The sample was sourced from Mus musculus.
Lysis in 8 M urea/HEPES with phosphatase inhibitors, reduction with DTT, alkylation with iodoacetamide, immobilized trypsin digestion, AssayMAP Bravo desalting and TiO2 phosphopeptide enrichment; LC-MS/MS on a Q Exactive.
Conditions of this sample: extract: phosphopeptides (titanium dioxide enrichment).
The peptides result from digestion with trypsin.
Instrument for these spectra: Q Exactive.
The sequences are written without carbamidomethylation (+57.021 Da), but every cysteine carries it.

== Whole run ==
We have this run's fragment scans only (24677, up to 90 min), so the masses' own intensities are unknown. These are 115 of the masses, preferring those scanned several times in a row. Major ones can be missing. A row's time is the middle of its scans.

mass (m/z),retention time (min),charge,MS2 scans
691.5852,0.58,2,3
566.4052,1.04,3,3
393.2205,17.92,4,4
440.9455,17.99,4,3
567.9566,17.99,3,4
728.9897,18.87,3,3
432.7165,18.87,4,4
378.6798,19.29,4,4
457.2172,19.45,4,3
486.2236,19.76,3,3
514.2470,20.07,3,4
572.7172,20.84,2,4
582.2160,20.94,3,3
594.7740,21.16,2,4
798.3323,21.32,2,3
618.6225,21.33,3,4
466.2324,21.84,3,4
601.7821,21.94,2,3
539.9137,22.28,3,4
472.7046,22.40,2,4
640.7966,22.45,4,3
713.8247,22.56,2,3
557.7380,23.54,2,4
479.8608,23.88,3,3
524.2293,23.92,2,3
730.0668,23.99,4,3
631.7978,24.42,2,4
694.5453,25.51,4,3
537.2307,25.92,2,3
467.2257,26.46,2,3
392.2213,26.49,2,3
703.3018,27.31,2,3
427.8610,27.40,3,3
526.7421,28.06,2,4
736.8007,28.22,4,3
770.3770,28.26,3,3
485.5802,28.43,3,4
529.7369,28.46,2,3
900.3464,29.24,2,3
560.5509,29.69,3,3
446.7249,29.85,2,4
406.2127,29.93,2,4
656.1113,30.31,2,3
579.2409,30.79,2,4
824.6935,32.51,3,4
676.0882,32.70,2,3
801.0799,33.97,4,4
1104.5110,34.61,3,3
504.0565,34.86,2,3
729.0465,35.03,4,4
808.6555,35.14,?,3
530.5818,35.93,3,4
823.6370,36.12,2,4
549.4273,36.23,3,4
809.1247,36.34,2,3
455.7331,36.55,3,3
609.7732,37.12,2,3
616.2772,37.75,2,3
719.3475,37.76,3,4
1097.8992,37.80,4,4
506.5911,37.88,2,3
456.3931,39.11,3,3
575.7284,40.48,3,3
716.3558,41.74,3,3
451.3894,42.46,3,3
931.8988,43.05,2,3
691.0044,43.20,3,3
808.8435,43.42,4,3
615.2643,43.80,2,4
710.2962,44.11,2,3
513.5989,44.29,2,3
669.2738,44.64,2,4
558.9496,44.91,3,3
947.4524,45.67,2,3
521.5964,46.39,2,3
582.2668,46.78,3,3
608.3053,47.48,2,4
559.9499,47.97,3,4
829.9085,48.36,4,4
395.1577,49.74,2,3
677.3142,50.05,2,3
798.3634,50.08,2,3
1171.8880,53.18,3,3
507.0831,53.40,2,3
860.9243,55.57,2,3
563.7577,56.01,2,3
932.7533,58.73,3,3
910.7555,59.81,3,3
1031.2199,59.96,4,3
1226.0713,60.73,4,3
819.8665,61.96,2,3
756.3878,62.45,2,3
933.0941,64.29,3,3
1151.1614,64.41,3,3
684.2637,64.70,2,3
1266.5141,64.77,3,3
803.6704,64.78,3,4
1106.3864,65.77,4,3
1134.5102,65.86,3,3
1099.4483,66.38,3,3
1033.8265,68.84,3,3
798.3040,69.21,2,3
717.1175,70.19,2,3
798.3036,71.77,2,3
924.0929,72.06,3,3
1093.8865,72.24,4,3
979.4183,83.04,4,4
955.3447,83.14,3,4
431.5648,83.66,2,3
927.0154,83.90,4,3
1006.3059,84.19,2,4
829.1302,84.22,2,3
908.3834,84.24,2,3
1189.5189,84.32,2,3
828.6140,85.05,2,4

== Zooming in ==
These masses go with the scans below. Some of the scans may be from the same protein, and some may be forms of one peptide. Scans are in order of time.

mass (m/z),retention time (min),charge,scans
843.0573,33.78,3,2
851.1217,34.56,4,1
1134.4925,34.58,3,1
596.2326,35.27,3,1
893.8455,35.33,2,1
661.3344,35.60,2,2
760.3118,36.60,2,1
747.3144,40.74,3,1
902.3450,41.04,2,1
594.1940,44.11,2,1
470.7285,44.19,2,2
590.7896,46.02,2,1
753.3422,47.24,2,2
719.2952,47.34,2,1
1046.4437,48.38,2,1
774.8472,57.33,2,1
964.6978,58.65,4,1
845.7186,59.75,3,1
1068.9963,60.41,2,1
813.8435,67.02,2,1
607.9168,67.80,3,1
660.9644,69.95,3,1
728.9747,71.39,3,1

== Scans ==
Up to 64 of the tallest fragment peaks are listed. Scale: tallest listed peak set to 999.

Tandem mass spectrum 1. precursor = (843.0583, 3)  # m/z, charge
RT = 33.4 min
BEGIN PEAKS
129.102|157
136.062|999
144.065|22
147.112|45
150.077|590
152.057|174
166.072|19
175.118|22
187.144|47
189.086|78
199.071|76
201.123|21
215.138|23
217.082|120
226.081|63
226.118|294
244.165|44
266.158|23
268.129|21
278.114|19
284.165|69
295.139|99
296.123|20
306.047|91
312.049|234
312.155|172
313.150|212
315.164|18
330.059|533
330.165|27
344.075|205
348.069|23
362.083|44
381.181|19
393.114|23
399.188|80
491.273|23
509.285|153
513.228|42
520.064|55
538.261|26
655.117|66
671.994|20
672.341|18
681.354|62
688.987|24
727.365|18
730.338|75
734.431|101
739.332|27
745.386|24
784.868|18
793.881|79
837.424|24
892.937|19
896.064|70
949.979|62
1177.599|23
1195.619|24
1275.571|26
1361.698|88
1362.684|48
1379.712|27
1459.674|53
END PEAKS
Peaks accounted for:
m/z 147.112: y1 +K
m/z 509.285: y4 +PQH
m/z 734.431: y6 +PK
m/z 1459.674: y12
m/z 730.338: y12++
m/z 217.082: b2 +DT
m/z 330.165: b3 +L
m/z 129.102: y1-H2O
m/z 491.273: y4-H2O
m/z 1177.599: y10-H3PO4
m/z 1361.698: y12-H3PO4
m/z 681.354: y12-H3PO4++
m/z 745.386: y13-H3PO4++
m/z 837.424: y15-H3PO4++
m/z 949.979: y17-H3PO4++
m/z 199.071: b2-H2O
m/z 312.155: b3-H2O
m/z 399.188: b4-H2O
m/z 513.228: b5-H2O
m/z 739.332: b7-NH3
m/z 189.086: a2
m/z 295.139: int. PQS-H2O
m/z 313.150: int. PQS
m/z 315.164: int. LSN
m/z 538.261: int. PQSPQ
Possible sequences:
* DTLSNPQSPQPSPYNS[Phospho]PKPQHK (50%)
* DTLSNPQSPQPS[Phospho]PYNSPKPQHK (40%)
Too few site-determining ions to place the modification firmly.
Source protein: Isoform 3 of E3 ubiquitin-protein ligase NEDD4-like (Nedd4l, Q8CFI0-3) (or a close relative)

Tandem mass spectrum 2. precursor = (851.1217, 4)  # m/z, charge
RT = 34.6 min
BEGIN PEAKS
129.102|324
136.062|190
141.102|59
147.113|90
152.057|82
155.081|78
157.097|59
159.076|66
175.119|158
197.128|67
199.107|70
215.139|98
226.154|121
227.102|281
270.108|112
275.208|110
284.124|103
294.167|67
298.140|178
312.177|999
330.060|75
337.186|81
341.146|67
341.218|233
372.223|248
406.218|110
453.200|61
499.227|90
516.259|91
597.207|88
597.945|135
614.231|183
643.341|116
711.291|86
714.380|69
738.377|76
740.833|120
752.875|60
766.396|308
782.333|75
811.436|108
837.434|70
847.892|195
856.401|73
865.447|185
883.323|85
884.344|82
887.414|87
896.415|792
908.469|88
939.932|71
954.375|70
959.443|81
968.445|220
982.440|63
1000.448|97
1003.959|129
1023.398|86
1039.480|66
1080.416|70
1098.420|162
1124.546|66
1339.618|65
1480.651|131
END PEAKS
Peaks accounted for:
m/z 175.119: y1 +R
m/z 312.177: y2 +H
m/z 766.396: y6
m/z 837.434: y7 +A
m/z 908.469: y8 +A
m/z 1124.546: y10 +SE
m/z 1339.618: y13 +GGT
m/z 847.892: y16++ +PEE
m/z 896.415: y17++ +P
m/z 597.945: y17+++
m/z 939.932: y18++ +S
m/z 968.445: y19++ +G
m/z 1003.959: y20++ +A
m/z 1039.480: y21++ +A
m/z 614.231: b5
m/z 711.291: b6 +P
m/z 883.323: b8 +GD
m/z 954.375: b9 +A
m/z 1098.420: b11 +SG
m/z 294.167: y2-H2O
m/z 887.414: y17-H2O++
m/z 959.443: y19-H2O++
m/z 516.259: b5-H3PO4
m/z 597.207: b5-NH3
m/z 856.401: b9-H3PO4
m/z 1023.398: b10-H2O
m/z 1000.448: b11-H3PO4
m/z 1080.416: b11-H2O
m/z 155.081: int. PG
m/z 159.076: int. AS
m/z 199.107: int. PE-CO
m/z 227.102: int. PE
m/z 270.108: int. PGD
m/z 284.124: int. GPE
m/z 298.140: int. PEA
m/z 341.146: int. PGDA
m/z 453.200: int. PPEE
Possible sequences:
* KGS[Phospho]FNPGDASGPEAAGSPPEEGGTSEAAPNKDHR (99%)
Source protein: Rho GTPase-activating protein 45 (Arhgap45, Q3TBD2)

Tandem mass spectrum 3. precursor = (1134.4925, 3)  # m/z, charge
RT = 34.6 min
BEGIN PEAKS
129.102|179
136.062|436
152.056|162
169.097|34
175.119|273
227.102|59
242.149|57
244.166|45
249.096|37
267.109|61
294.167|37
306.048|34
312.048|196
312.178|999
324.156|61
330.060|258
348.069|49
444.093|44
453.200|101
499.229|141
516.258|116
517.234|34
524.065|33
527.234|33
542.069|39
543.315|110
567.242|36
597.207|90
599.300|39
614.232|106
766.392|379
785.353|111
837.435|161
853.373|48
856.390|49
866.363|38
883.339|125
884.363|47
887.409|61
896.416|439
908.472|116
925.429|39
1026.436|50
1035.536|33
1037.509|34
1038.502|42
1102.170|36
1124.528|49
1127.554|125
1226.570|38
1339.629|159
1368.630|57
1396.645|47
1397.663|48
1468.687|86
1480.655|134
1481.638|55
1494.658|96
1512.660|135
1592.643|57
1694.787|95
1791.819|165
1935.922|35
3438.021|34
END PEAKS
Same neutral mass as scan 2, at another charge and at about the same time. Recurring here: that scan's y1, y2, y6, y7, y8, y10, y13 and y17++.
Peaks accounted for:
m/z 175.119: y1 +R
m/z 312.178: y2 +H
m/z 766.392: y6
m/z 837.435: y7 +A
m/z 908.472: y8 +A
m/z 1037.509: y9 +E
m/z 1124.528: y10 +S
m/z 1339.629: y13 +GGT
m/z 1468.687: y14 +E
m/z 1694.787: y16 +PE
m/z 1791.819: y17 +P
m/z 896.416: y17++
m/z 614.232: b5
m/z 883.339: b8 +PGD
m/z 294.167: y2-H2O
m/z 887.409: y17-H2O++
m/z 169.097: b2-NH3
m/z 516.258: b5-H3PO4
m/z 597.207: b5-NH3
m/z 785.353: b8-H3PO4
m/z 856.390: b9-H3PO4
m/z 1368.630: b15-H3PO4
m/z 1512.660: b17-H3PO4
m/z 1592.643: b17-H2O
m/z 227.102: int. PE
m/z 324.156: int. PPE
m/z 453.200: int. PPEE
m/z 567.242: int. PPEEGG
Possible sequences:
* KGS[Phospho]FNPGDASGPEAAGSPPEEGGTSEAAPNKDHR (90%)
Source protein: Rho GTPase-activating protein 45 (Arhgap45, Q3TBD2)

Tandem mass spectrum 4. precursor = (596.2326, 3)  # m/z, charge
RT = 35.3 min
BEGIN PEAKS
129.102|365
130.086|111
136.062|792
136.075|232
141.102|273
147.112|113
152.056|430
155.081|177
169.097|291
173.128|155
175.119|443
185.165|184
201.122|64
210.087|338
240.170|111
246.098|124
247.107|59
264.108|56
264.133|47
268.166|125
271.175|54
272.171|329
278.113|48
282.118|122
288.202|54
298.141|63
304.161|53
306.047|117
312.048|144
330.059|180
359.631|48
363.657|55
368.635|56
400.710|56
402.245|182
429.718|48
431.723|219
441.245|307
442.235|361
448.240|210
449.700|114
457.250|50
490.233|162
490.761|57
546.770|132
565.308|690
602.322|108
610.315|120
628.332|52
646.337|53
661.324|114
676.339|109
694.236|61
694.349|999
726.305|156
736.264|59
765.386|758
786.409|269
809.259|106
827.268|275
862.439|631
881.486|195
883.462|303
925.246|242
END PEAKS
Peaks accounted for:
m/z 175.119: y1 +R
m/z 288.202: y2 +L
m/z 402.245: y3 +N
m/z 565.308: y4 +Y
m/z 694.349: y5 +E
m/z 765.386: y6 +A
m/z 862.439: y7 +P
m/z 431.723: y7++
m/z 282.118: b3 +GSH
m/z 925.246: b9
m/z 271.175: y2-NH3
m/z 676.339: y5-H2O
m/z 264.108: b3-H2O
m/z 827.268: b9-H3PO4
m/z 298.141: int. PAE
m/z 136.075: imm(Y)
Possible sequences:
* GSHCSGS[Phospho]GDPAEYNLR (50%)
* GSHCS[Phospho]GSGDPAEYNLR (45%)
Too few site-determining ions to place the modification firmly.
Source protein: Prelamin-A/C (Lmna, P48678)

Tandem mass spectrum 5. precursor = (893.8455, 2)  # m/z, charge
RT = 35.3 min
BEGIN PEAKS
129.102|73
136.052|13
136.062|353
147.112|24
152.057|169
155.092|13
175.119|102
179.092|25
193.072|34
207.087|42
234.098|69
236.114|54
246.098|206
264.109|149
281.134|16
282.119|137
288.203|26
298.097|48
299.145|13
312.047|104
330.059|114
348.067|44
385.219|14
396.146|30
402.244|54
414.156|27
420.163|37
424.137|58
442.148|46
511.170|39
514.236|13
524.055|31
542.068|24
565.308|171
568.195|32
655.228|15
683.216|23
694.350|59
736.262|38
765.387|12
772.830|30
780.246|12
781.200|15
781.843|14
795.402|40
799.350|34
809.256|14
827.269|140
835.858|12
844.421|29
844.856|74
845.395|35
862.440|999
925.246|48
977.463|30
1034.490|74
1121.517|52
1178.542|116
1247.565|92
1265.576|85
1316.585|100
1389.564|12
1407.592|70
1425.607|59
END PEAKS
Peaks accounted for:
m/z 175.119: y1 +R
m/z 288.203: y2 +L
m/z 402.244: y3 +N
m/z 565.308: y4 +Y
m/z 694.350: y5 +E
m/z 765.387: y6 +A
m/z 862.440: y7 +P
m/z 977.463: y8 +D
m/z 1034.490: y9 +G
m/z 1121.517: y10 +S
m/z 1178.542: y11 +G
m/z 282.119: b3 +GSH
m/z 442.148: b4 +C
m/z 925.246: b9
m/z 385.219: y3-NH3
m/z 1247.565: y12-H3PO4
m/z 1407.592: y13-H3PO4
m/z 772.830: y14-H3PO4++
m/z 264.109: b3-H2O
m/z 424.137: b4-H2O
m/z 511.170: b5-H3PO4
m/z 568.195: b6-H3PO4
m/z 655.228: b7-H3PO4
m/z 827.269: b9-H3PO4
m/z 414.156: a4
m/z 844.856: p-H3PO4++
m/z 298.097: int. HC
Possible sequences:
* GSHCS[Phospho]GSGDPAEYNLR (90%)
* GS[Phospho]HCSGSGDPAEYNLR (10%)
Too few site-determining ions to place the modification firmly.
Source protein: Prelamin-A/C (Lmna, P48678)

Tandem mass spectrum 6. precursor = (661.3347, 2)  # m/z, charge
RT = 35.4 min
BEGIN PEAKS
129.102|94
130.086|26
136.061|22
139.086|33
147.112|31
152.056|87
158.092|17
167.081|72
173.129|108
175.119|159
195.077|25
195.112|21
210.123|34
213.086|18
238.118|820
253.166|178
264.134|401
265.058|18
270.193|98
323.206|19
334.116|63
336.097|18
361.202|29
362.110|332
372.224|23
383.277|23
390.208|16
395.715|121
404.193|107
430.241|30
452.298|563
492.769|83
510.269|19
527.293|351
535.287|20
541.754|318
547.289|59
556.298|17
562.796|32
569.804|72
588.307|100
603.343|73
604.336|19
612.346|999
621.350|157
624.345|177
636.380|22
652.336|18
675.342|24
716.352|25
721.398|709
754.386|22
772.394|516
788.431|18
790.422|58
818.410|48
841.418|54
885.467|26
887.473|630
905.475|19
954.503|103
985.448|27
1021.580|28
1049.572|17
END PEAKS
Peaks accounted for:
m/z 175.119: y1 +R
m/z 390.208: y3 +SQ
m/z 588.307: y5 +PT
m/z 675.342: y6 +S
m/z 772.394: y7 +P
m/z 270.193: b2 +LR
m/z 383.277: b3 +L
m/z 158.092: y1-NH3
m/z 754.386: y7-H2O
m/z 841.418: y8-H3PO4
m/z 954.503: y9-H3PO4
m/z 253.166: b2-NH3
m/z 452.298: b4-H3PO4
m/z 636.380: b6-H3PO4
m/z 716.352: b6-H2O
m/z 1049.572: b10-H3PO4
m/z 612.346: p-H3PO4++
m/z 652.336: p-H2O++
Possible sequences:
* LRLS[Phospho]PSPTSQR (99%)
Source protein: Prelamin-A/C (Lmna, P48678)

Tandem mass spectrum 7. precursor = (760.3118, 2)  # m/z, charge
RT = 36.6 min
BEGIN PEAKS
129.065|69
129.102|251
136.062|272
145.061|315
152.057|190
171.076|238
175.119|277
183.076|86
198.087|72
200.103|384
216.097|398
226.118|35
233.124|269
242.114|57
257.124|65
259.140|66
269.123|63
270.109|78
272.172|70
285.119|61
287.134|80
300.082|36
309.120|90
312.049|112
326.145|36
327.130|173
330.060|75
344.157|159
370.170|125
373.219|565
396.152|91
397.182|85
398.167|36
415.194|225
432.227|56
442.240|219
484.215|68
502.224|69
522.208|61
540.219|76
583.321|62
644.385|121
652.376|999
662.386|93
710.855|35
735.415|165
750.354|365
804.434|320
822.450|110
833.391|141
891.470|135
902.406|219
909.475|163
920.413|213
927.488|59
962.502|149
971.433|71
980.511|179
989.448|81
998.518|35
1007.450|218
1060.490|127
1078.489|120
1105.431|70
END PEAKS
Peaks accounted for:
m/z 175.119: y1 +R
m/z 373.219: y3 +PT
m/z 540.219: y4 +S[Phospho]
m/z 750.354: y6 +PL
m/z 1105.431: y9 +SST[Phospho]
m/z 145.061: b2 +SG
m/z 216.097: b3 +A
m/z 344.157: b4 +Q
m/z 415.194: b5 +A
m/z 502.224: b6 +S
m/z 259.140: y2-NH3
m/z 442.240: y4-H3PO4
m/z 522.208: y4-H2O
m/z 652.376: y6-H3PO4
m/z 833.391: y7-H3PO4
m/z 1007.450: y9-H3PO4
m/z 1078.489: y10-H3PO4
m/z 198.087: b3-H2O
m/z 326.145: b4-H2O
m/z 327.130: b4-NH3
m/z 397.182: b5-H2O
m/z 398.167: b5-NH3
m/z 484.215: b6-H2O
m/z 129.065: int. GA
m/z 200.103: int. AQ
m/z 257.124: int. GAQ
m/z 269.123: int. QAS-H2O
m/z 287.134: int. QAS
Possible sequences:
* SGAQASST[Phospho]PLS[Phospho]PTR (95%)
Source protein: Prelamin-A/C (Lmna, P48678)

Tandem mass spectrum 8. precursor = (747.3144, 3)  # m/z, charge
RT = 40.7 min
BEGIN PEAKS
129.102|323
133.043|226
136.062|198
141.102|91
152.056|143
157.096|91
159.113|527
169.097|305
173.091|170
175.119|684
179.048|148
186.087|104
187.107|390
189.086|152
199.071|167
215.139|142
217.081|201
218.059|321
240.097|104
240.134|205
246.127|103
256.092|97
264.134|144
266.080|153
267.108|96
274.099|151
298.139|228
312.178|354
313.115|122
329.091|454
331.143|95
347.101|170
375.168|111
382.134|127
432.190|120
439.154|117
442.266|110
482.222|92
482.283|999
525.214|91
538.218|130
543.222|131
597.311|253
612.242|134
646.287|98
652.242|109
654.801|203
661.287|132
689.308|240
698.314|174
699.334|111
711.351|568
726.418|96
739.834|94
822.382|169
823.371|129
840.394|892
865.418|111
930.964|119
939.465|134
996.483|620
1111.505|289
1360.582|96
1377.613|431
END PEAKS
Peaks accounted for:
m/z 175.119: y1 +R
m/z 312.178: y2 +H
m/z 482.283: y4 +GL
m/z 597.311: y5 +D
m/z 711.351: y6 +N
m/z 840.394: y7 +E
m/z 939.465: y8 +V
m/z 996.483: y9 +G
m/z 1111.505: y10 +D
m/z 187.107: b2 +VS
m/z 646.287: b6
m/z 822.382: y7-H2O
m/z 823.371: y7-NH3
m/z 654.801: y12-H3PO4++
m/z 698.314: y13-H3PO4++
m/z 169.097: b2-H2O
m/z 298.139: b3-H2O
m/z 159.113: a2
m/z 129.102: int. GV-CO
m/z 157.096: int. GV
m/z 189.086: int. TS
m/z 199.071: int. SE-H2O
m/z 215.139: int. LT
m/z 217.081: int. SE
m/z 218.059: int. GC
m/z 329.091: int. EGC-H2O
m/z 331.143: int. GCL
m/z 347.101: int. EGC
m/z 375.168: int. CLT
m/z 432.190: int. GCLT
m/z 133.043: imm(C(cam))
Possible sequences:
* VSEGCLTSS[Phospho]QDGVENDGLHR (90%)
* VSEGCLTS[Phospho]SQDGVENDGLHR (10%)
Too few site-determining ions to place the modification firmly.
Source protein: Pseudouridylate synthase 7 homolog (Pus7, Q91VU7)

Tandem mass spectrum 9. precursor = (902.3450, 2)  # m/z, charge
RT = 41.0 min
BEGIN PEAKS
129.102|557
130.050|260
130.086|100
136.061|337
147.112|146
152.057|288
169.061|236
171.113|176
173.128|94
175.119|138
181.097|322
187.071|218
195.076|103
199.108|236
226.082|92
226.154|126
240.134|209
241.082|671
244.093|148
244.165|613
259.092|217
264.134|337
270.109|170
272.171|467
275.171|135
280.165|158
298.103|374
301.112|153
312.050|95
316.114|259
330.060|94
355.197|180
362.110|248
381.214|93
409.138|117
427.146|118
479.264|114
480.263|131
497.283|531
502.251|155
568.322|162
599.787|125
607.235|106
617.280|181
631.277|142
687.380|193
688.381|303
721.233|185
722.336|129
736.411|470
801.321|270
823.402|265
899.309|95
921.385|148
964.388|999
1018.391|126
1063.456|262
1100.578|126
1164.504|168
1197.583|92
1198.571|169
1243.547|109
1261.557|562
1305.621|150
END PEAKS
Peaks accounted for:
m/z 147.112: y1 +K
m/z 244.165: y2 +P
m/z 502.251: y4 +EE
m/z 617.280: y5 +D
m/z 899.309: y7 +S[Phospho]D
m/z 187.071: b2 +EG
m/z 316.114: b3 +E
m/z 129.102: y1-H2O
m/z 130.086: y1-NH3
m/z 226.154: y2-H2O
m/z 355.197: y3-H2O
m/z 801.321: y7-H3PO4
m/z 964.388: y8-H3PO4
m/z 1063.456: y9-H3PO4
m/z 1164.504: y10-H3PO4
m/z 1261.557: y11-H3PO4
m/z 631.277: y11-H3PO4++
m/z 169.061: b2-H2O
m/z 298.103: b3-H2O
m/z 427.146: b4-H2O
Possible sequences:
* EGEEPTVYS[Phospho]DDEEPK (99%)
Source protein: Membrane-associated progesterone receptor component 1 (Pgrmc1, O55022)

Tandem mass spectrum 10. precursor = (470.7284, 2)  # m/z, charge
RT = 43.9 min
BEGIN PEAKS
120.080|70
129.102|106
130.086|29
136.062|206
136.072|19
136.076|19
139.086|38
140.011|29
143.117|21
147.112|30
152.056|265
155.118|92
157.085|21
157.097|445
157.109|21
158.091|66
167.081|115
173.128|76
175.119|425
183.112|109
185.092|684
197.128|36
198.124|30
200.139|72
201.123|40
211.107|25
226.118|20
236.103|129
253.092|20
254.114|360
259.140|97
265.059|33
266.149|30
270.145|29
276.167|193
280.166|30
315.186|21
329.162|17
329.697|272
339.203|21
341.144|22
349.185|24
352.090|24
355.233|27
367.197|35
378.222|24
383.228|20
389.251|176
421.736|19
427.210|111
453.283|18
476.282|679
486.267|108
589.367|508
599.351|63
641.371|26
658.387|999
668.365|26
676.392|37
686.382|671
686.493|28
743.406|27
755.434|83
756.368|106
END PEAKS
Peaks accounted for:
m/z 175.119: y1 +R
m/z 276.167: y2 +T
m/z 389.251: y3 +L
m/z 476.282: y4 +S
m/z 589.367: y5 +L
m/z 756.368: y6 +S[Phospho]
m/z 427.210: y7++ +P
m/z 185.092: b2 +SP
m/z 352.090: b3 +S[Phospho]
m/z 157.109: y1-H2O
m/z 158.091: y1-NH3
m/z 259.140: y2-NH3
m/z 658.387: y6-H3PO4
m/z 329.697: y6-H3PO4++
m/z 755.434: y7-H3PO4
m/z 378.222: y7-H3PO4++
m/z 167.081: b2-H2O
m/z 254.114: b3-H3PO4
m/z 367.197: b4-H3PO4
m/z 668.365: b7-H3PO4
m/z 157.097: a2
m/z 421.736: p-H3PO4++
m/z 173.128: int. LS-CO
m/z 183.112: int. LS-H2O
m/z 201.123: int. LS
m/z 265.059: int. PS[Phospho]
Possible sequences:
* SPS[Phospho]LSLTR (99%)
Source protein: Integrin beta-7 (Itgb7, P26011)

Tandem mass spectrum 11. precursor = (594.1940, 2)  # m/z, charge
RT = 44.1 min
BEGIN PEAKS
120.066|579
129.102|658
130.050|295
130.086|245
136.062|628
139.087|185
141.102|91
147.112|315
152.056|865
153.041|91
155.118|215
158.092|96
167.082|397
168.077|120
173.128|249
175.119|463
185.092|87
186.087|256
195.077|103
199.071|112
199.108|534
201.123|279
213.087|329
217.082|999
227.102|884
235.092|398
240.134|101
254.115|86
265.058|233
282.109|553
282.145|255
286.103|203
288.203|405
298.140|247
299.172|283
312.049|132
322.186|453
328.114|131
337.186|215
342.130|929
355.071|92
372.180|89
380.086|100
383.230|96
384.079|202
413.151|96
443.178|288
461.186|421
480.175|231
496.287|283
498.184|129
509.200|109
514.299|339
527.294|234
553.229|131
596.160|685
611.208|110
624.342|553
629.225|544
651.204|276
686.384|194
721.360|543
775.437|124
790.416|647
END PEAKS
Peaks accounted for:
m/z 120.066: y1 +T
m/z 235.092: y2 +D
m/z 461.186: y4 +PE
m/z 217.082: b2 +TD
m/z 384.079: b3 +S[Phospho]
m/z 596.160: b5 +PD
m/z 443.178: y4-H2O
m/z 199.071: b2-H2O
m/z 286.103: b3-H3PO4
m/z 498.184: b5-H3PO4
m/z 629.225: b6-H3PO4
m/z 342.130: int. PED
m/z 380.086: int. DS[Phospho]P
Possible sequences:
* TDS[Phospho]PDMPEDT (75%)
* T[Phospho]DSPDMPEDT (20%)
Too few site-determining ions to place the modification firmly.
Source protein: DET1- and DDB1-associated protein 1 (Dda1, Q9D9Z5)

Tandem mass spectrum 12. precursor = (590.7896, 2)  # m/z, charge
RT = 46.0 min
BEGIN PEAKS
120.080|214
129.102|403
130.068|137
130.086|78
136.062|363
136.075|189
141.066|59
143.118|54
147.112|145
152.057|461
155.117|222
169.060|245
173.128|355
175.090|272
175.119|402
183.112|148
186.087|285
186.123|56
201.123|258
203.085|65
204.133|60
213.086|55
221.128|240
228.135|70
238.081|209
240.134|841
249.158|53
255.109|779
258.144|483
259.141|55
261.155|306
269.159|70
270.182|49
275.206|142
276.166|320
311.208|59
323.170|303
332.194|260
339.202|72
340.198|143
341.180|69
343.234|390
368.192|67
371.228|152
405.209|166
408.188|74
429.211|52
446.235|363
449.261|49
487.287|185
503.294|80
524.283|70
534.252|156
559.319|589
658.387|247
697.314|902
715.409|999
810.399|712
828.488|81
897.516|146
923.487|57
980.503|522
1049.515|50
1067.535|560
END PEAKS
Peaks accounted for:
m/z 147.112: y1 +K
m/z 204.133: y2 +G
m/z 261.155: y3 +G
m/z 332.194: y4 +A
m/z 446.235: y5 +N
m/z 559.319: y6 +L
m/z 658.387: y7 +V
m/z 715.409: y8 +G
m/z 828.488: y9 +L
m/z 186.087: b2 +AN
m/z 129.102: y1-H2O
m/z 130.086: y1-NH3
m/z 186.123: y2-H2O
m/z 429.211: y5-NH3
m/z 897.516: y10-H3PO4
m/z 449.261: y10-H3PO4++
m/z 169.060: b2-NH3
m/z 255.109: b3-H3PO4
m/z 368.192: b4-H3PO4
m/z 524.283: b6-H3PO4
m/z 270.182: int. LGV
Possible sequences:
* ANS[Phospho]LGVLNAGGK (99%)
Source protein: Kinesin light chain (Klc1, A0A5F8MPZ2)
Another precursor seems to contribute: ISGLIYEETR, 2+, precursor 590.81. Ions: y1 175.119, b2 201.123, b3 258.144, y2 276.166, b4 371.228, y3 405.209, y4 534.252, y5 697.314, y6 810.399, y7 923.487, y8 980.503, y9 1067.535

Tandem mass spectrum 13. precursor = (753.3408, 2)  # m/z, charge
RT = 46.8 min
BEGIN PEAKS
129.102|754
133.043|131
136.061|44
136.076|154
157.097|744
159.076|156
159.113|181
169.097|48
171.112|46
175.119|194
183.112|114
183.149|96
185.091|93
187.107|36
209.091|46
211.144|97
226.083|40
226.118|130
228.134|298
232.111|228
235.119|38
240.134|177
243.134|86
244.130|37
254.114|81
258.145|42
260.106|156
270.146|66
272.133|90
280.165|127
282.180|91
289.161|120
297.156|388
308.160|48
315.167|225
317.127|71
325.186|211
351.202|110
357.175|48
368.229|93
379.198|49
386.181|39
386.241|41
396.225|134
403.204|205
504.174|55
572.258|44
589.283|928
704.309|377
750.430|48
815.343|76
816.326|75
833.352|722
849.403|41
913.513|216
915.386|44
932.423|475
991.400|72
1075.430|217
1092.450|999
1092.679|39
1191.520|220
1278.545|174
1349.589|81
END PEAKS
Peaks accounted for:
m/z 175.119: y1 +R
m/z 289.161: y2 +N
m/z 403.204: y3 +N
m/z 589.283: y4 +W
m/z 704.309: y5 +D
m/z 833.352: y6 +E
m/z 932.423: y7 +V
m/z 1092.450: y8 +C
m/z 1191.520: y9 +V
m/z 1278.545: y10 +S
m/z 1349.589: y11 +A
m/z 157.097: b2 +GV
m/z 228.134: b3 +A
m/z 315.167: b4 +S
m/z 272.133: y2-NH3
m/z 386.181: y3-NH3
m/z 572.258: y4-NH3
m/z 815.343: y6-H2O
m/z 816.326: y6-NH3
m/z 915.386: y7-NH3
m/z 1075.430: y8-NH3
m/z 297.156: b4-H2O
m/z 396.225: b5-H2O
m/z 129.102: a2
m/z 159.076: int. AS
m/z 159.113: int. SV-CO
m/z 169.097: int. SV-H2O
m/z 171.112: int. VA
m/z 187.107: int. SV
m/z 232.111: int. VC-CO
m/z 240.134: int. VAS-H2O
m/z 258.145: int. VAS
m/z 260.106: int. VC
m/z 504.174: int. CVED
m/z 133.043: imm(C(cam))
Possible sequences:
* GVASVCVEDWNNR (99%)
Source protein: Immunoglobulin heavy constant mu (Ighm, P01872)

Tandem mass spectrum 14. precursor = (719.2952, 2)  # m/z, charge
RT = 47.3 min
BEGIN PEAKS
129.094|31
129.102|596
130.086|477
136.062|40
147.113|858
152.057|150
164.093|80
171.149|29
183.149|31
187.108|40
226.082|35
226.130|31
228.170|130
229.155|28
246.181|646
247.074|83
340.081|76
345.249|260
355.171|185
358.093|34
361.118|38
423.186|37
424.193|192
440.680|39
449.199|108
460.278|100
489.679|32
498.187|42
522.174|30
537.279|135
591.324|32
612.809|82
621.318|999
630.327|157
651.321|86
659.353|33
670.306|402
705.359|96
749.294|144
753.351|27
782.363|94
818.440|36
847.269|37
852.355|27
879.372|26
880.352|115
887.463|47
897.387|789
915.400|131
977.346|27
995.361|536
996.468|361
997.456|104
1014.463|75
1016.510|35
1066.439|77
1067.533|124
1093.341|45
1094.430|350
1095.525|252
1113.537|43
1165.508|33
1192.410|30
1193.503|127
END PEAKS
Peaks accounted for:
m/z 147.113: y1 +K
m/z 246.181: y2 +V
m/z 345.249: y3 +V
m/z 460.278: y4 +D
m/z 705.359: y6 +NM
m/z 818.440: y7 +L
m/z 847.269: b6
m/z 1093.341: b8 +MD
m/z 1192.410: b9 +V
m/z 129.102: y1-H2O
m/z 130.086: y1-NH3
m/z 228.170: y2-H2O
m/z 229.155: y2-NH3
m/z 887.463: y8-H3PO4
m/z 1016.510: y9-H3PO4
m/z 226.130: b2-H3PO4
m/z 355.171: b3-H3PO4
m/z 522.174: b4-H3PO4
m/z 749.294: b6-H3PO4
m/z 995.361: b8-H3PO4
m/z 498.187: b8-H3PO4++
m/z 1094.430: b9-H3PO4
m/z 1193.503: b10-H3PO4
m/z 670.306: p-H3PO4++
m/z 247.074: int. MD
m/z 361.118: int. NMD
Possible sequences:
* S[Phospho]RES[Phospho]LNMDVVK (99%)
Source protein: Kinesin light chain (Klc1, A0A5F8MPZ2)

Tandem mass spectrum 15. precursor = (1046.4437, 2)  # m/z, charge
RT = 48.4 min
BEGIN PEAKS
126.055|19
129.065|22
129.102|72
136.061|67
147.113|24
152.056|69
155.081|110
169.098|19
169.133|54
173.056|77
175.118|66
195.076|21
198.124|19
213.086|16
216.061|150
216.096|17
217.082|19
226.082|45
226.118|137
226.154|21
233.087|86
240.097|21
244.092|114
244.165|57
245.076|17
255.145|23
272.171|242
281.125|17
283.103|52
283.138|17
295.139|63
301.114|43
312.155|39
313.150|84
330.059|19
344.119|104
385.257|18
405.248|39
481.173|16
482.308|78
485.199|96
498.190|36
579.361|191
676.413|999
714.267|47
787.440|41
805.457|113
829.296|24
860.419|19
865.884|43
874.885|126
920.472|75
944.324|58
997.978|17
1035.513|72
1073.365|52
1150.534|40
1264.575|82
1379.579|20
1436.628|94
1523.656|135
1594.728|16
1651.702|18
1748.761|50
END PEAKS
Peaks accounted for:
m/z 175.118: y1 +R
m/z 272.171: y2 +P
m/z 385.257: y3 +L
m/z 482.308: y4 +P
m/z 579.361: y5 +P
m/z 676.413: y6 +P
m/z 805.457: y7 +E
m/z 920.472: y8 +D
m/z 1035.513: y9 +D
m/z 1150.534: y10 +D
m/z 1264.575: y11 +N
m/z 1436.628: y13 +GD
m/z 1523.656: y14 +S
m/z 1651.702: y16 +GA
m/z 1748.761: y17 +P
m/z 874.885: y17++
m/z 216.061: b2 +[Carbamyl]-GD
m/z 344.119: b3 +Q
m/z 498.190: b5 +PG
m/z 255.145: y2-NH3
m/z 787.440: y7-H2O
m/z 865.884: y17-H2O++
m/z 481.173: b5-NH3
m/z 129.065: int. GA
m/z 155.081: int. PG
m/z 173.056: int. GD
m/z 198.124: int. QP-CO
m/z 216.096: int. GAS
m/z 217.082: int. DE-CO
m/z 226.118: int. QP
m/z 244.092: int. DQ
m/z 245.076: int. DE
m/z 283.138: int. QPG
m/z 313.150: int. PGAS
m/z 405.248: int. PPPL
m/z 485.199: int. PGASGD
Possible sequences:
* [Carbamyl]-GDQPGASGDNDDDEPPPLPR (85%)
* other (15%)
Source protein: Membrane-associated progesterone receptor component 1 (Pgrmc1, O55022)

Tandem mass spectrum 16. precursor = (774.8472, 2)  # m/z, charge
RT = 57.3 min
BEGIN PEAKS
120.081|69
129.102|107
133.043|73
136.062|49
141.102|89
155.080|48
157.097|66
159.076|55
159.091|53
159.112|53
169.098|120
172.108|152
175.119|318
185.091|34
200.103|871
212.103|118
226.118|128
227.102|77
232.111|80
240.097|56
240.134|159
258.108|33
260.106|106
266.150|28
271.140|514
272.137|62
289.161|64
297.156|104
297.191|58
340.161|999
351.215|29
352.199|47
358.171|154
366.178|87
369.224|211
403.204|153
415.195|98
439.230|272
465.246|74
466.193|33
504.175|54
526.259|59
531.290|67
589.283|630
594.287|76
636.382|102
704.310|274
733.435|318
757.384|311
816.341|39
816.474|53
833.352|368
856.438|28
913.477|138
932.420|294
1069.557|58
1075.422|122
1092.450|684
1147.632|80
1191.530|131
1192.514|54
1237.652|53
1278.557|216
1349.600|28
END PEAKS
Against scan 13, the neutral mass is about 43.01 Da heavier. Shared peaks include scan 13's y4, y5, y6, y7, y8, y9, y10 and y11. Shifted by that mass: scan 13's b3 to 271.140, b4 to 358.171.
Peaks accounted for:
m/z 175.119: y1 +R
m/z 289.161: y2 +N
m/z 403.204: y3 +N
m/z 589.283: y4 +W
m/z 704.310: y5 +D
m/z 833.352: y6 +E
m/z 932.420: y7 +V
m/z 1092.450: y8 +C
m/z 1191.530: y9 +V
m/z 1278.557: y10 +S
m/z 1349.600: y11 +A
m/z 200.103: b2 +[Carbamyl]-GV
m/z 271.140: b3 +A
m/z 358.171: b4 +S
m/z 272.137: y2-NH3
m/z 1075.422: y8-NH3
m/z 340.161: b4-H2O
m/z 439.230: b5-H2O
m/z 172.108: a2
m/z 159.076: int. AS
m/z 232.111: int. VC-CO
m/z 260.106: int. VC
m/z 504.175: int. CVED
m/z 133.043: imm(C(cam))
m/z 159.091: imm(W)
Possible sequences:
* [Carbamyl]-GVASVCVEDWNNR (90%)
Source protein: Immunoglobulin heavy constant mu (Ighm, P01872)

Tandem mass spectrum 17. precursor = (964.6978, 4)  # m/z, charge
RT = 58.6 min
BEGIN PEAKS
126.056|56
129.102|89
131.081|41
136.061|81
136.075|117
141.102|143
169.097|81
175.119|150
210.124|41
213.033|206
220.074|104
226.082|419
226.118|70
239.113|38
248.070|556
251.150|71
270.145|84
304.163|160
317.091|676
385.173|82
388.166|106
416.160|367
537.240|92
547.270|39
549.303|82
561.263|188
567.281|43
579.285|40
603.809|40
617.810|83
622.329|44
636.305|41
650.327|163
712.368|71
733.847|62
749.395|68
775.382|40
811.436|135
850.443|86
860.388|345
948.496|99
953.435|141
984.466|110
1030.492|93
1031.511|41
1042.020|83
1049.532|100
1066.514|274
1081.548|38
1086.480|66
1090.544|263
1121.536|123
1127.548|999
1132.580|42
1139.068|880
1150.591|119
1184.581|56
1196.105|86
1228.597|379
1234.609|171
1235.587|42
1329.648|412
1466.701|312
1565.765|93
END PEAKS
Peaks accounted for:
m/z 175.119: y1 +R
m/z 304.163: y2 +E
m/z 860.388: y7
m/z 1030.492: y9 +GL
m/z 1127.548: y10 +P
m/z 1228.597: y11 +T
m/z 1329.648: y12 +T
m/z 1466.701: y13 +H
m/z 733.847: y13++
m/z 1565.765: y14 +V
m/z 1042.020: y19++
m/z 1090.544: y20++ +P
m/z 1139.068: y21++ +P
m/z 248.070: b2 +SC
m/z 1081.548: y20-H2O++
m/z 317.091: b3-H3PO4
m/z 416.160: b4-H3PO4
m/z 220.074: a2
m/z 239.113: int. HT
m/z 251.150: int. HL
m/z 549.303: int. PPPSVA
m/z 136.075: imm(Y)
Possible sequences:
* SCS[Phospho]VTDTVAEQAHLPPPSVAYVHTTPGLPSGWEER (60%)
* SCSVTDT[Phospho]VAEQAHLPPPSVAYVHTTPGLPSGWEER (15%)
* S[Phospho]CSVTDTVAEQAHLPPPSVAYVHTTPGLPSGWEER (5%)
* other (20%)
Too few site-determining ions to place the modification firmly.
Source protein: Isoform 3 of E3 ubiquitin-protein ligase NEDD4-like (Nedd4l, Q8CFI0-3) (or a close relative)

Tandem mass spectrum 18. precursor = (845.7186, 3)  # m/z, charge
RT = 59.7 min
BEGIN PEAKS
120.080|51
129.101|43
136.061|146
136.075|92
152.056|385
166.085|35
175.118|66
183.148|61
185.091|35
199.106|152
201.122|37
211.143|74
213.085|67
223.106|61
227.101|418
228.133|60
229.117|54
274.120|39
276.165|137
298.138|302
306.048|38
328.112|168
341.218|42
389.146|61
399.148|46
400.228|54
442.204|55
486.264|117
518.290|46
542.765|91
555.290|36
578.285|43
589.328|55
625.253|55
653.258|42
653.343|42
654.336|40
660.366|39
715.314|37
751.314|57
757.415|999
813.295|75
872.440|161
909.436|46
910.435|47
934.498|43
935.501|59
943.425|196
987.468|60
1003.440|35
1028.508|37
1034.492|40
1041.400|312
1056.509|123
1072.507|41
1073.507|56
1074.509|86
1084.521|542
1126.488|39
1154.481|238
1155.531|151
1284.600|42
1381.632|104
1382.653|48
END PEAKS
Peaks accounted for:
m/z 175.118: y1 +R
m/z 276.165: y2 +T
m/z 518.290: y4 +LE
m/z 589.328: y5 +A
m/z 660.366: y6 +A
m/z 757.415: y7 +P
m/z 872.440: y8 +D
m/z 987.468: y9 +D
m/z 1084.521: y10 +P
m/z 542.765: y10++
m/z 578.285: y11++ +A
m/z 1284.600: y12 +E
m/z 653.258: b5
m/z 813.295: b6 +C
m/z 1041.400: b8 +LD
m/z 1154.481: b9 +L
m/z 442.204: b4-H3PO4
m/z 555.290: b5-H3PO4
m/z 715.314: b6-H3PO4
m/z 943.425: b8-H3PO4
m/z 1056.509: b9-H3PO4
m/z 1126.488: a9
m/z 183.148: int. LP-CO
m/z 185.091: int. PD-CO
m/z 199.106: int. PE-CO
m/z 201.122: int. LD-CO
m/z 211.143: int. LP
m/z 213.085: int. PD
m/z 227.101: int. PE
m/z 229.117: int. LD
m/z 274.120: int. LC
m/z 298.138: int. PEA
m/z 328.112: int. PDD
m/z 389.146: int. CLD
m/z 399.148: int. APDD
Possible sequences:
* SRS[Phospho]ELCLDLPEAPDDPAALETR (60%)
* S[Phospho]RSELCLDLPEAPDDPAALETR (35%)
Too few site-determining ions to place the modification firmly.
Source protein: KN motif and ankyrin repeat domain-containing protein 2 (Kank2, Q8BX02)

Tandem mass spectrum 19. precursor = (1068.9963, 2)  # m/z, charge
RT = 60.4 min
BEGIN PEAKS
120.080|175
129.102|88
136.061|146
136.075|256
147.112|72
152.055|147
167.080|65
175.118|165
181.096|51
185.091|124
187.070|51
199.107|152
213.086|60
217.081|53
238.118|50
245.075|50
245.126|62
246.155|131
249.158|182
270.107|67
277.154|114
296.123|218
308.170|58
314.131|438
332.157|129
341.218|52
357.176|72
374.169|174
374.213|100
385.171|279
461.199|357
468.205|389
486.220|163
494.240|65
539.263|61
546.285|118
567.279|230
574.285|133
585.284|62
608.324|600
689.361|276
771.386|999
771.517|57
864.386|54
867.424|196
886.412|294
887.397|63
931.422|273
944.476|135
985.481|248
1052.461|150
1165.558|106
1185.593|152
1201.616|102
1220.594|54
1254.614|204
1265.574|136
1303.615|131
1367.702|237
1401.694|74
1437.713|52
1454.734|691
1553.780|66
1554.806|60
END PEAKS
Peaks accounted for:
m/z 175.118: y1 +R
m/z 246.155: y2 +A
m/z 374.213: y3 +Q
m/z 608.324: y5 +PH
m/z 771.386: y6 +Y
m/z 886.412: y7 +D
m/z 985.481: y8 +V
m/z 1185.593: y10 +SL
m/z 199.107: b2 +PT
m/z 314.131: b3 +D
m/z 385.171: b4 +A
m/z 486.220: b5 +T
m/z 585.284: b6 +V
m/z 494.240: y4-NH3
m/z 1254.614: y11-H3PO4
m/z 1367.702: y12-H3PO4
m/z 1454.734: y13-H3PO4
m/z 181.096: b2-H2O
m/z 296.123: b3-H2O
m/z 468.205: b5-H2O
m/z 567.279: b6-H2O
m/z 357.176: a4
m/z 187.070: int. DA
m/z 217.081: int. TD
m/z 136.075: imm(Y)
Possible sequences:
* PTDATVSLS[Phospho]SLVDYPHQAR (95%)
Source protein: Rho GTPase-activating protein 45 (Arhgap45, Q3TBD2)

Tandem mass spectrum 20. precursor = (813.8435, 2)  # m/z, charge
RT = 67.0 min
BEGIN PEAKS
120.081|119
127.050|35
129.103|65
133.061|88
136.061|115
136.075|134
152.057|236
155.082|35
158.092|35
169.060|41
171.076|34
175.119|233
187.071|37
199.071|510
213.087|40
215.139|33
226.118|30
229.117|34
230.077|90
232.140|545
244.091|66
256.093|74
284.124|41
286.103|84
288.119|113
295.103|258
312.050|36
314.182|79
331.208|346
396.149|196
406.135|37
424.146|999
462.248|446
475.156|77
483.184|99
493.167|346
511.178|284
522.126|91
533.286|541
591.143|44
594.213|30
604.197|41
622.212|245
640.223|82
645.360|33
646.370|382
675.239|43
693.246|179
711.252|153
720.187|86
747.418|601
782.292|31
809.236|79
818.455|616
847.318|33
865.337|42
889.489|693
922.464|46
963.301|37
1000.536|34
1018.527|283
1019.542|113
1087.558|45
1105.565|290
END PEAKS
Peaks accounted for:
m/z 175.119: y1 +R
m/z 232.140: y2 +G
m/z 331.208: y3 +V
m/z 462.248: y4 +M
m/z 533.286: y5 +A
m/z 646.370: y6 +L
m/z 747.418: y7 +T
m/z 818.455: y8 +A
m/z 889.489: y9 +A
m/z 1018.527: y10 +E
m/z 1105.565: y11 +S
m/z 169.060: b2 +[Gln->pyro-Glu]-QG
m/z 522.126: b5 +GS[Phospho]E
m/z 809.236: b8 +SEA
m/z 158.092: y1-NH3
m/z 314.182: y3-NH3
m/z 1087.558: y11-H2O
m/z 295.103: b4-H3PO4
m/z 424.146: b5-H3PO4
m/z 511.178: b6-H3PO4
m/z 591.143: b6-H2O
m/z 640.223: b7-H3PO4
m/z 720.187: b7-H2O
m/z 711.252: b8-H3PO4
m/z 782.292: b9-H3PO4
m/z 963.301: b10-H2O
m/z 215.139: int. TL
m/z 288.119: int. SEA
Possible sequences:
* [Gln->pyro-Glu]-QGGS[Phospho]ESEAATLAMVGR (99%)
Source protein: Rho GTPase-activating protein 45 (Arhgap45, Q3TBD2)

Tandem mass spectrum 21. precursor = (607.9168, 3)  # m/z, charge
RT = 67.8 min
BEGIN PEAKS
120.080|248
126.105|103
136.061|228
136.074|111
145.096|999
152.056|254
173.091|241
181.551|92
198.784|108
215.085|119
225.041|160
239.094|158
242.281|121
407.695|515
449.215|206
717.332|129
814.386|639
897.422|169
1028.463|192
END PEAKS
Peaks accounted for:
m/z 717.332: y5
m/z 814.386: y6 +P
m/z 407.695: y6++
m/z 173.091: b2 +TA
m/z 897.422: y7-H3PO4
m/z 449.215: y7-H3PO4++
m/z 1028.463: y8-H3PO4
m/z 145.096: a2
m/z 120.080: imm(F)
m/z 136.074: imm(Y)
Possible sequences:
* TAGTSFMMT[Phospho]PY[Phospho]VVTR (85%)
* other (15%)
Source protein: Mitogen-activated protein kinase 8 (Mapk8, Q91Y86) (or a close relative)

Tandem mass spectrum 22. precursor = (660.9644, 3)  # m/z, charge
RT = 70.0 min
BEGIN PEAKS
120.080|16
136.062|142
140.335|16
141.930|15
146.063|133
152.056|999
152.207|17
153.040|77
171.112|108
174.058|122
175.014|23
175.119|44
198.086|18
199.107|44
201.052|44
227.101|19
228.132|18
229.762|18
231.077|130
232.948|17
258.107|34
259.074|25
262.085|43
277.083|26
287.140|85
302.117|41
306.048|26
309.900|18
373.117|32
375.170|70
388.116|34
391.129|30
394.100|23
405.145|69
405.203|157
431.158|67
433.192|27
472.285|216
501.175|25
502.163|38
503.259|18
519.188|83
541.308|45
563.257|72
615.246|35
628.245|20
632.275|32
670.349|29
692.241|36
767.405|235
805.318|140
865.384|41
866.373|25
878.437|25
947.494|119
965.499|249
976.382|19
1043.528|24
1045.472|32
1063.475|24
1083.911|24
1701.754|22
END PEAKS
Peaks accounted for:
m/z 175.119: y1 +R
m/z 472.285: y4 +PVT
m/z 865.384: y7 +PES[Phospho]
m/z 433.192: y7++
m/z 1063.475: y9 +PT
m/z 174.058: b1 +[Acetyl]-M
m/z 302.117: b2 +Q
m/z 431.158: b3 +E
m/z 692.241: b5 +M[Oxidation]N
m/z 805.318: b6 +L
m/z 228.132: y4-NH3++
m/z 541.308: y5-H3PO4
m/z 670.349: y6-H3PO4
m/z 767.405: y7-H3PO4
m/z 965.499: y9-H3PO4
m/z 1045.472: y9-H2O
m/z 146.063: a1
m/z 373.117: int. EM[Oxidation]N-H2O
m/z 375.170: int. M[Oxidation]NL
m/z 391.129: int. EM[Oxidation]N
m/z 394.100: int. PES[Phospho]
m/z 405.145: int. QEM[Oxidation]
m/z 519.188: int. QEM[Oxidation]N
Possible sequences:
* [Acetyl]-MQEM[Oxidation]NLLPTPES[Phospho]PVTR (99%)
Source protein: 26S proteasome regulatory subunit 6A (Psmc3, O88685)

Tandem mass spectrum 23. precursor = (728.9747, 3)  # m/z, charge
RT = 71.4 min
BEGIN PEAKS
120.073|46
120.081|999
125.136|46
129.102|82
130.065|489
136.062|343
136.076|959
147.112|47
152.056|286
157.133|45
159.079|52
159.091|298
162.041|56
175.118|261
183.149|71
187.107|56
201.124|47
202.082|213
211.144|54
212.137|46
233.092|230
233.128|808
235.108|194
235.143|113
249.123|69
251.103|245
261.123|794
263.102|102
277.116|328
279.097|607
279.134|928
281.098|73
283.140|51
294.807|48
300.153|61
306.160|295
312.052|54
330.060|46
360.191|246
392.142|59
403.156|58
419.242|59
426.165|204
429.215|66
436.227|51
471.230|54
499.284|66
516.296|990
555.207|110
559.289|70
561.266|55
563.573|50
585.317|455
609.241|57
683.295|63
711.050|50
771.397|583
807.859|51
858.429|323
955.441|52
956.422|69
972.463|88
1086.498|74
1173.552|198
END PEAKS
Peaks accounted for:
m/z 175.118: y1 +R
m/z 306.160: y2 +M
m/z 419.242: y3 +I
m/z 516.296: y4 +P
m/z 683.295: y5 +S[Phospho]
m/z 279.097: b2 +YD
m/z 426.165: b3 +F
m/z 555.207: b4 +E
m/z 585.317: y5-H3PO4
m/z 771.397: y6-H3PO4
m/z 858.429: y7-H3PO4
m/z 972.463: y8-H3PO4
m/z 1173.552: y10-H3PO4
m/z 251.103: a2
m/z 183.149: int. PI-CO
m/z 187.107: int. VS
m/z 202.082: int. SN
m/z 211.144: int. PI
m/z 233.128: int. PY-CO
m/z 235.108: int. DF-CO
m/z 249.123: int. FE-CO
m/z 261.123: int. PY
m/z 263.102: int. DF
m/z 277.116: int. FE
m/z 360.191: int. PYV
m/z 403.156: int. SNNS
m/z 561.266: int. PYVSN
m/z 120.081: imm(F)
m/z 136.076: imm(Y)
m/z 159.091: imm(W)
Possible sequences:
* YDFEPYVSNNSWS[Phospho]PIMR (99%)
Source protein: Rho GTPase-activating protein 45 (Arhgap45, Q3TBD2)

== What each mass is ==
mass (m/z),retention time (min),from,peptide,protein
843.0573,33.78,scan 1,DTLSNPQSPQPSPYNS[Phospho]PKPQHK (site uncertain),Nedd4l (or a close relative)
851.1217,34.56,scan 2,KGS[Phospho]FNPGDASGPEAAGSPPEEGGTSEAAPNKDHR,Arhgap45
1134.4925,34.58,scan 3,KGS[Phospho]FNPGDASGPEAAGSPPEEGGTSEAAPNKDHR,Arhgap45
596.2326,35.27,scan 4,GSHCSGS[Phospho]GDPAEYNLR (site uncertain),Lmna
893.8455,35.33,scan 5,GSHCS[Phospho]GSGDPAEYNLR (site uncertain),Lmna
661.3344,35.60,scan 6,LRLS[Phospho]PSPTSQR,Lmna
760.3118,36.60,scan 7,SGAQASST[Phospho]PLS[Phospho]PTR,Lmna
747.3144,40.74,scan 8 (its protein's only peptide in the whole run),VSEGCLTSS[Phospho]QDGVENDGLHR (site uncertain),Pus7 (rests on one peptide)
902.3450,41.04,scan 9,EGEEPTVYS[Phospho]DDEEPK,Pgrmc1
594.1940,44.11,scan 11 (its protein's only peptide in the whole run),TDS[Phospho]PDMPEDT (site uncertain),Dda1 (rests on one peptide)
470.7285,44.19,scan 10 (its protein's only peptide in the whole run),SPS[Phospho]LSLTR,Itgb7 (rests on one peptide)
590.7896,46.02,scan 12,ANS[Phospho]LGVLNAGGK,Klc1
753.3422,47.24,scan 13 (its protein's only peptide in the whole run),GVASVCVEDWNNR,Ighm (rests on one peptide)
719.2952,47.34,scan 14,S[Phospho]RES[Phospho]LNMDVVK,Klc1
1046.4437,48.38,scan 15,[Carbamyl]-GDQPGASGDNDDDEPPPLPR,Pgrmc1
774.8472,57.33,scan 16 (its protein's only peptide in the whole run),[Carbamyl]-GVASVCVEDWNNR,Ighm (rests on one peptide)
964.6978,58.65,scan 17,SCS[Phospho]VTDTVAEQAHLPPPSVAYVHTTPGLPSGWEER (site uncertain),Nedd4l (or a close relative)
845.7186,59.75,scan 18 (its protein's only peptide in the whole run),SRS[Phospho]ELCLDLPEAPDDPAALETR (site uncertain),Kank2 (rests on one peptide)
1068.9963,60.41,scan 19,PTDATVSLS[Phospho]SLVDYPHQAR,Arhgap45
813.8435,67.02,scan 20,[Gln->pyro-Glu]-QGGS[Phospho]ESEAATLAMVGR,Arhgap45
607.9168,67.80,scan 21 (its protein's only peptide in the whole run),TAGTSFMMT[Phospho]PY[Phospho]VVTR,Mapk8 (or a close relative) (rests on one peptide)
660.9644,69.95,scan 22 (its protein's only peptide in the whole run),[Acetyl]-MQEM[Oxidation]NLLPTPES[Phospho]PVTR,Psmc3 (rests on one peptide)
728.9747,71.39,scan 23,YDFEPYVSNNSWS[Phospho]PIMR,Arhgap45

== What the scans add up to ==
- Scans 1 and 17: 2 peptides of Isoform 3 of E3 ubiquitin-protein ligase NEDD4-like (Nedd4l, Q8CFI0-3). These scans cover residues 369-403 and 481-502 of its 984 residues. Each could also come from a close relative.
- Scans 2, 3, 19, 20 and 23: 4 peptides of Rho GTPase-activating protein 45 (Arhgap45, Q3TBD2). These scans cover residues 556-572, 575-608, 872-887 and 940-958 of its 1116 residues.
- Scans 4, 5, 6 and 7: 3 peptides of Prelamin-A/C (Lmna, P48678). These scans cover residues 12-25, 387-397 and 569-584 of its 665 residues.
- Scans 9 and 15: 2 peptides of Membrane-associated progesterone receptor component 1 (Pgrmc1, O55022). These scans cover residues 48-67 and 173-187 of its 195 residues.
- Scans 12 and 14: 2 peptides of Kinesin light chain (Klc1, A0A5F8MPZ2). These scans cover residues 521-531 and 598-609 of its 637 residues.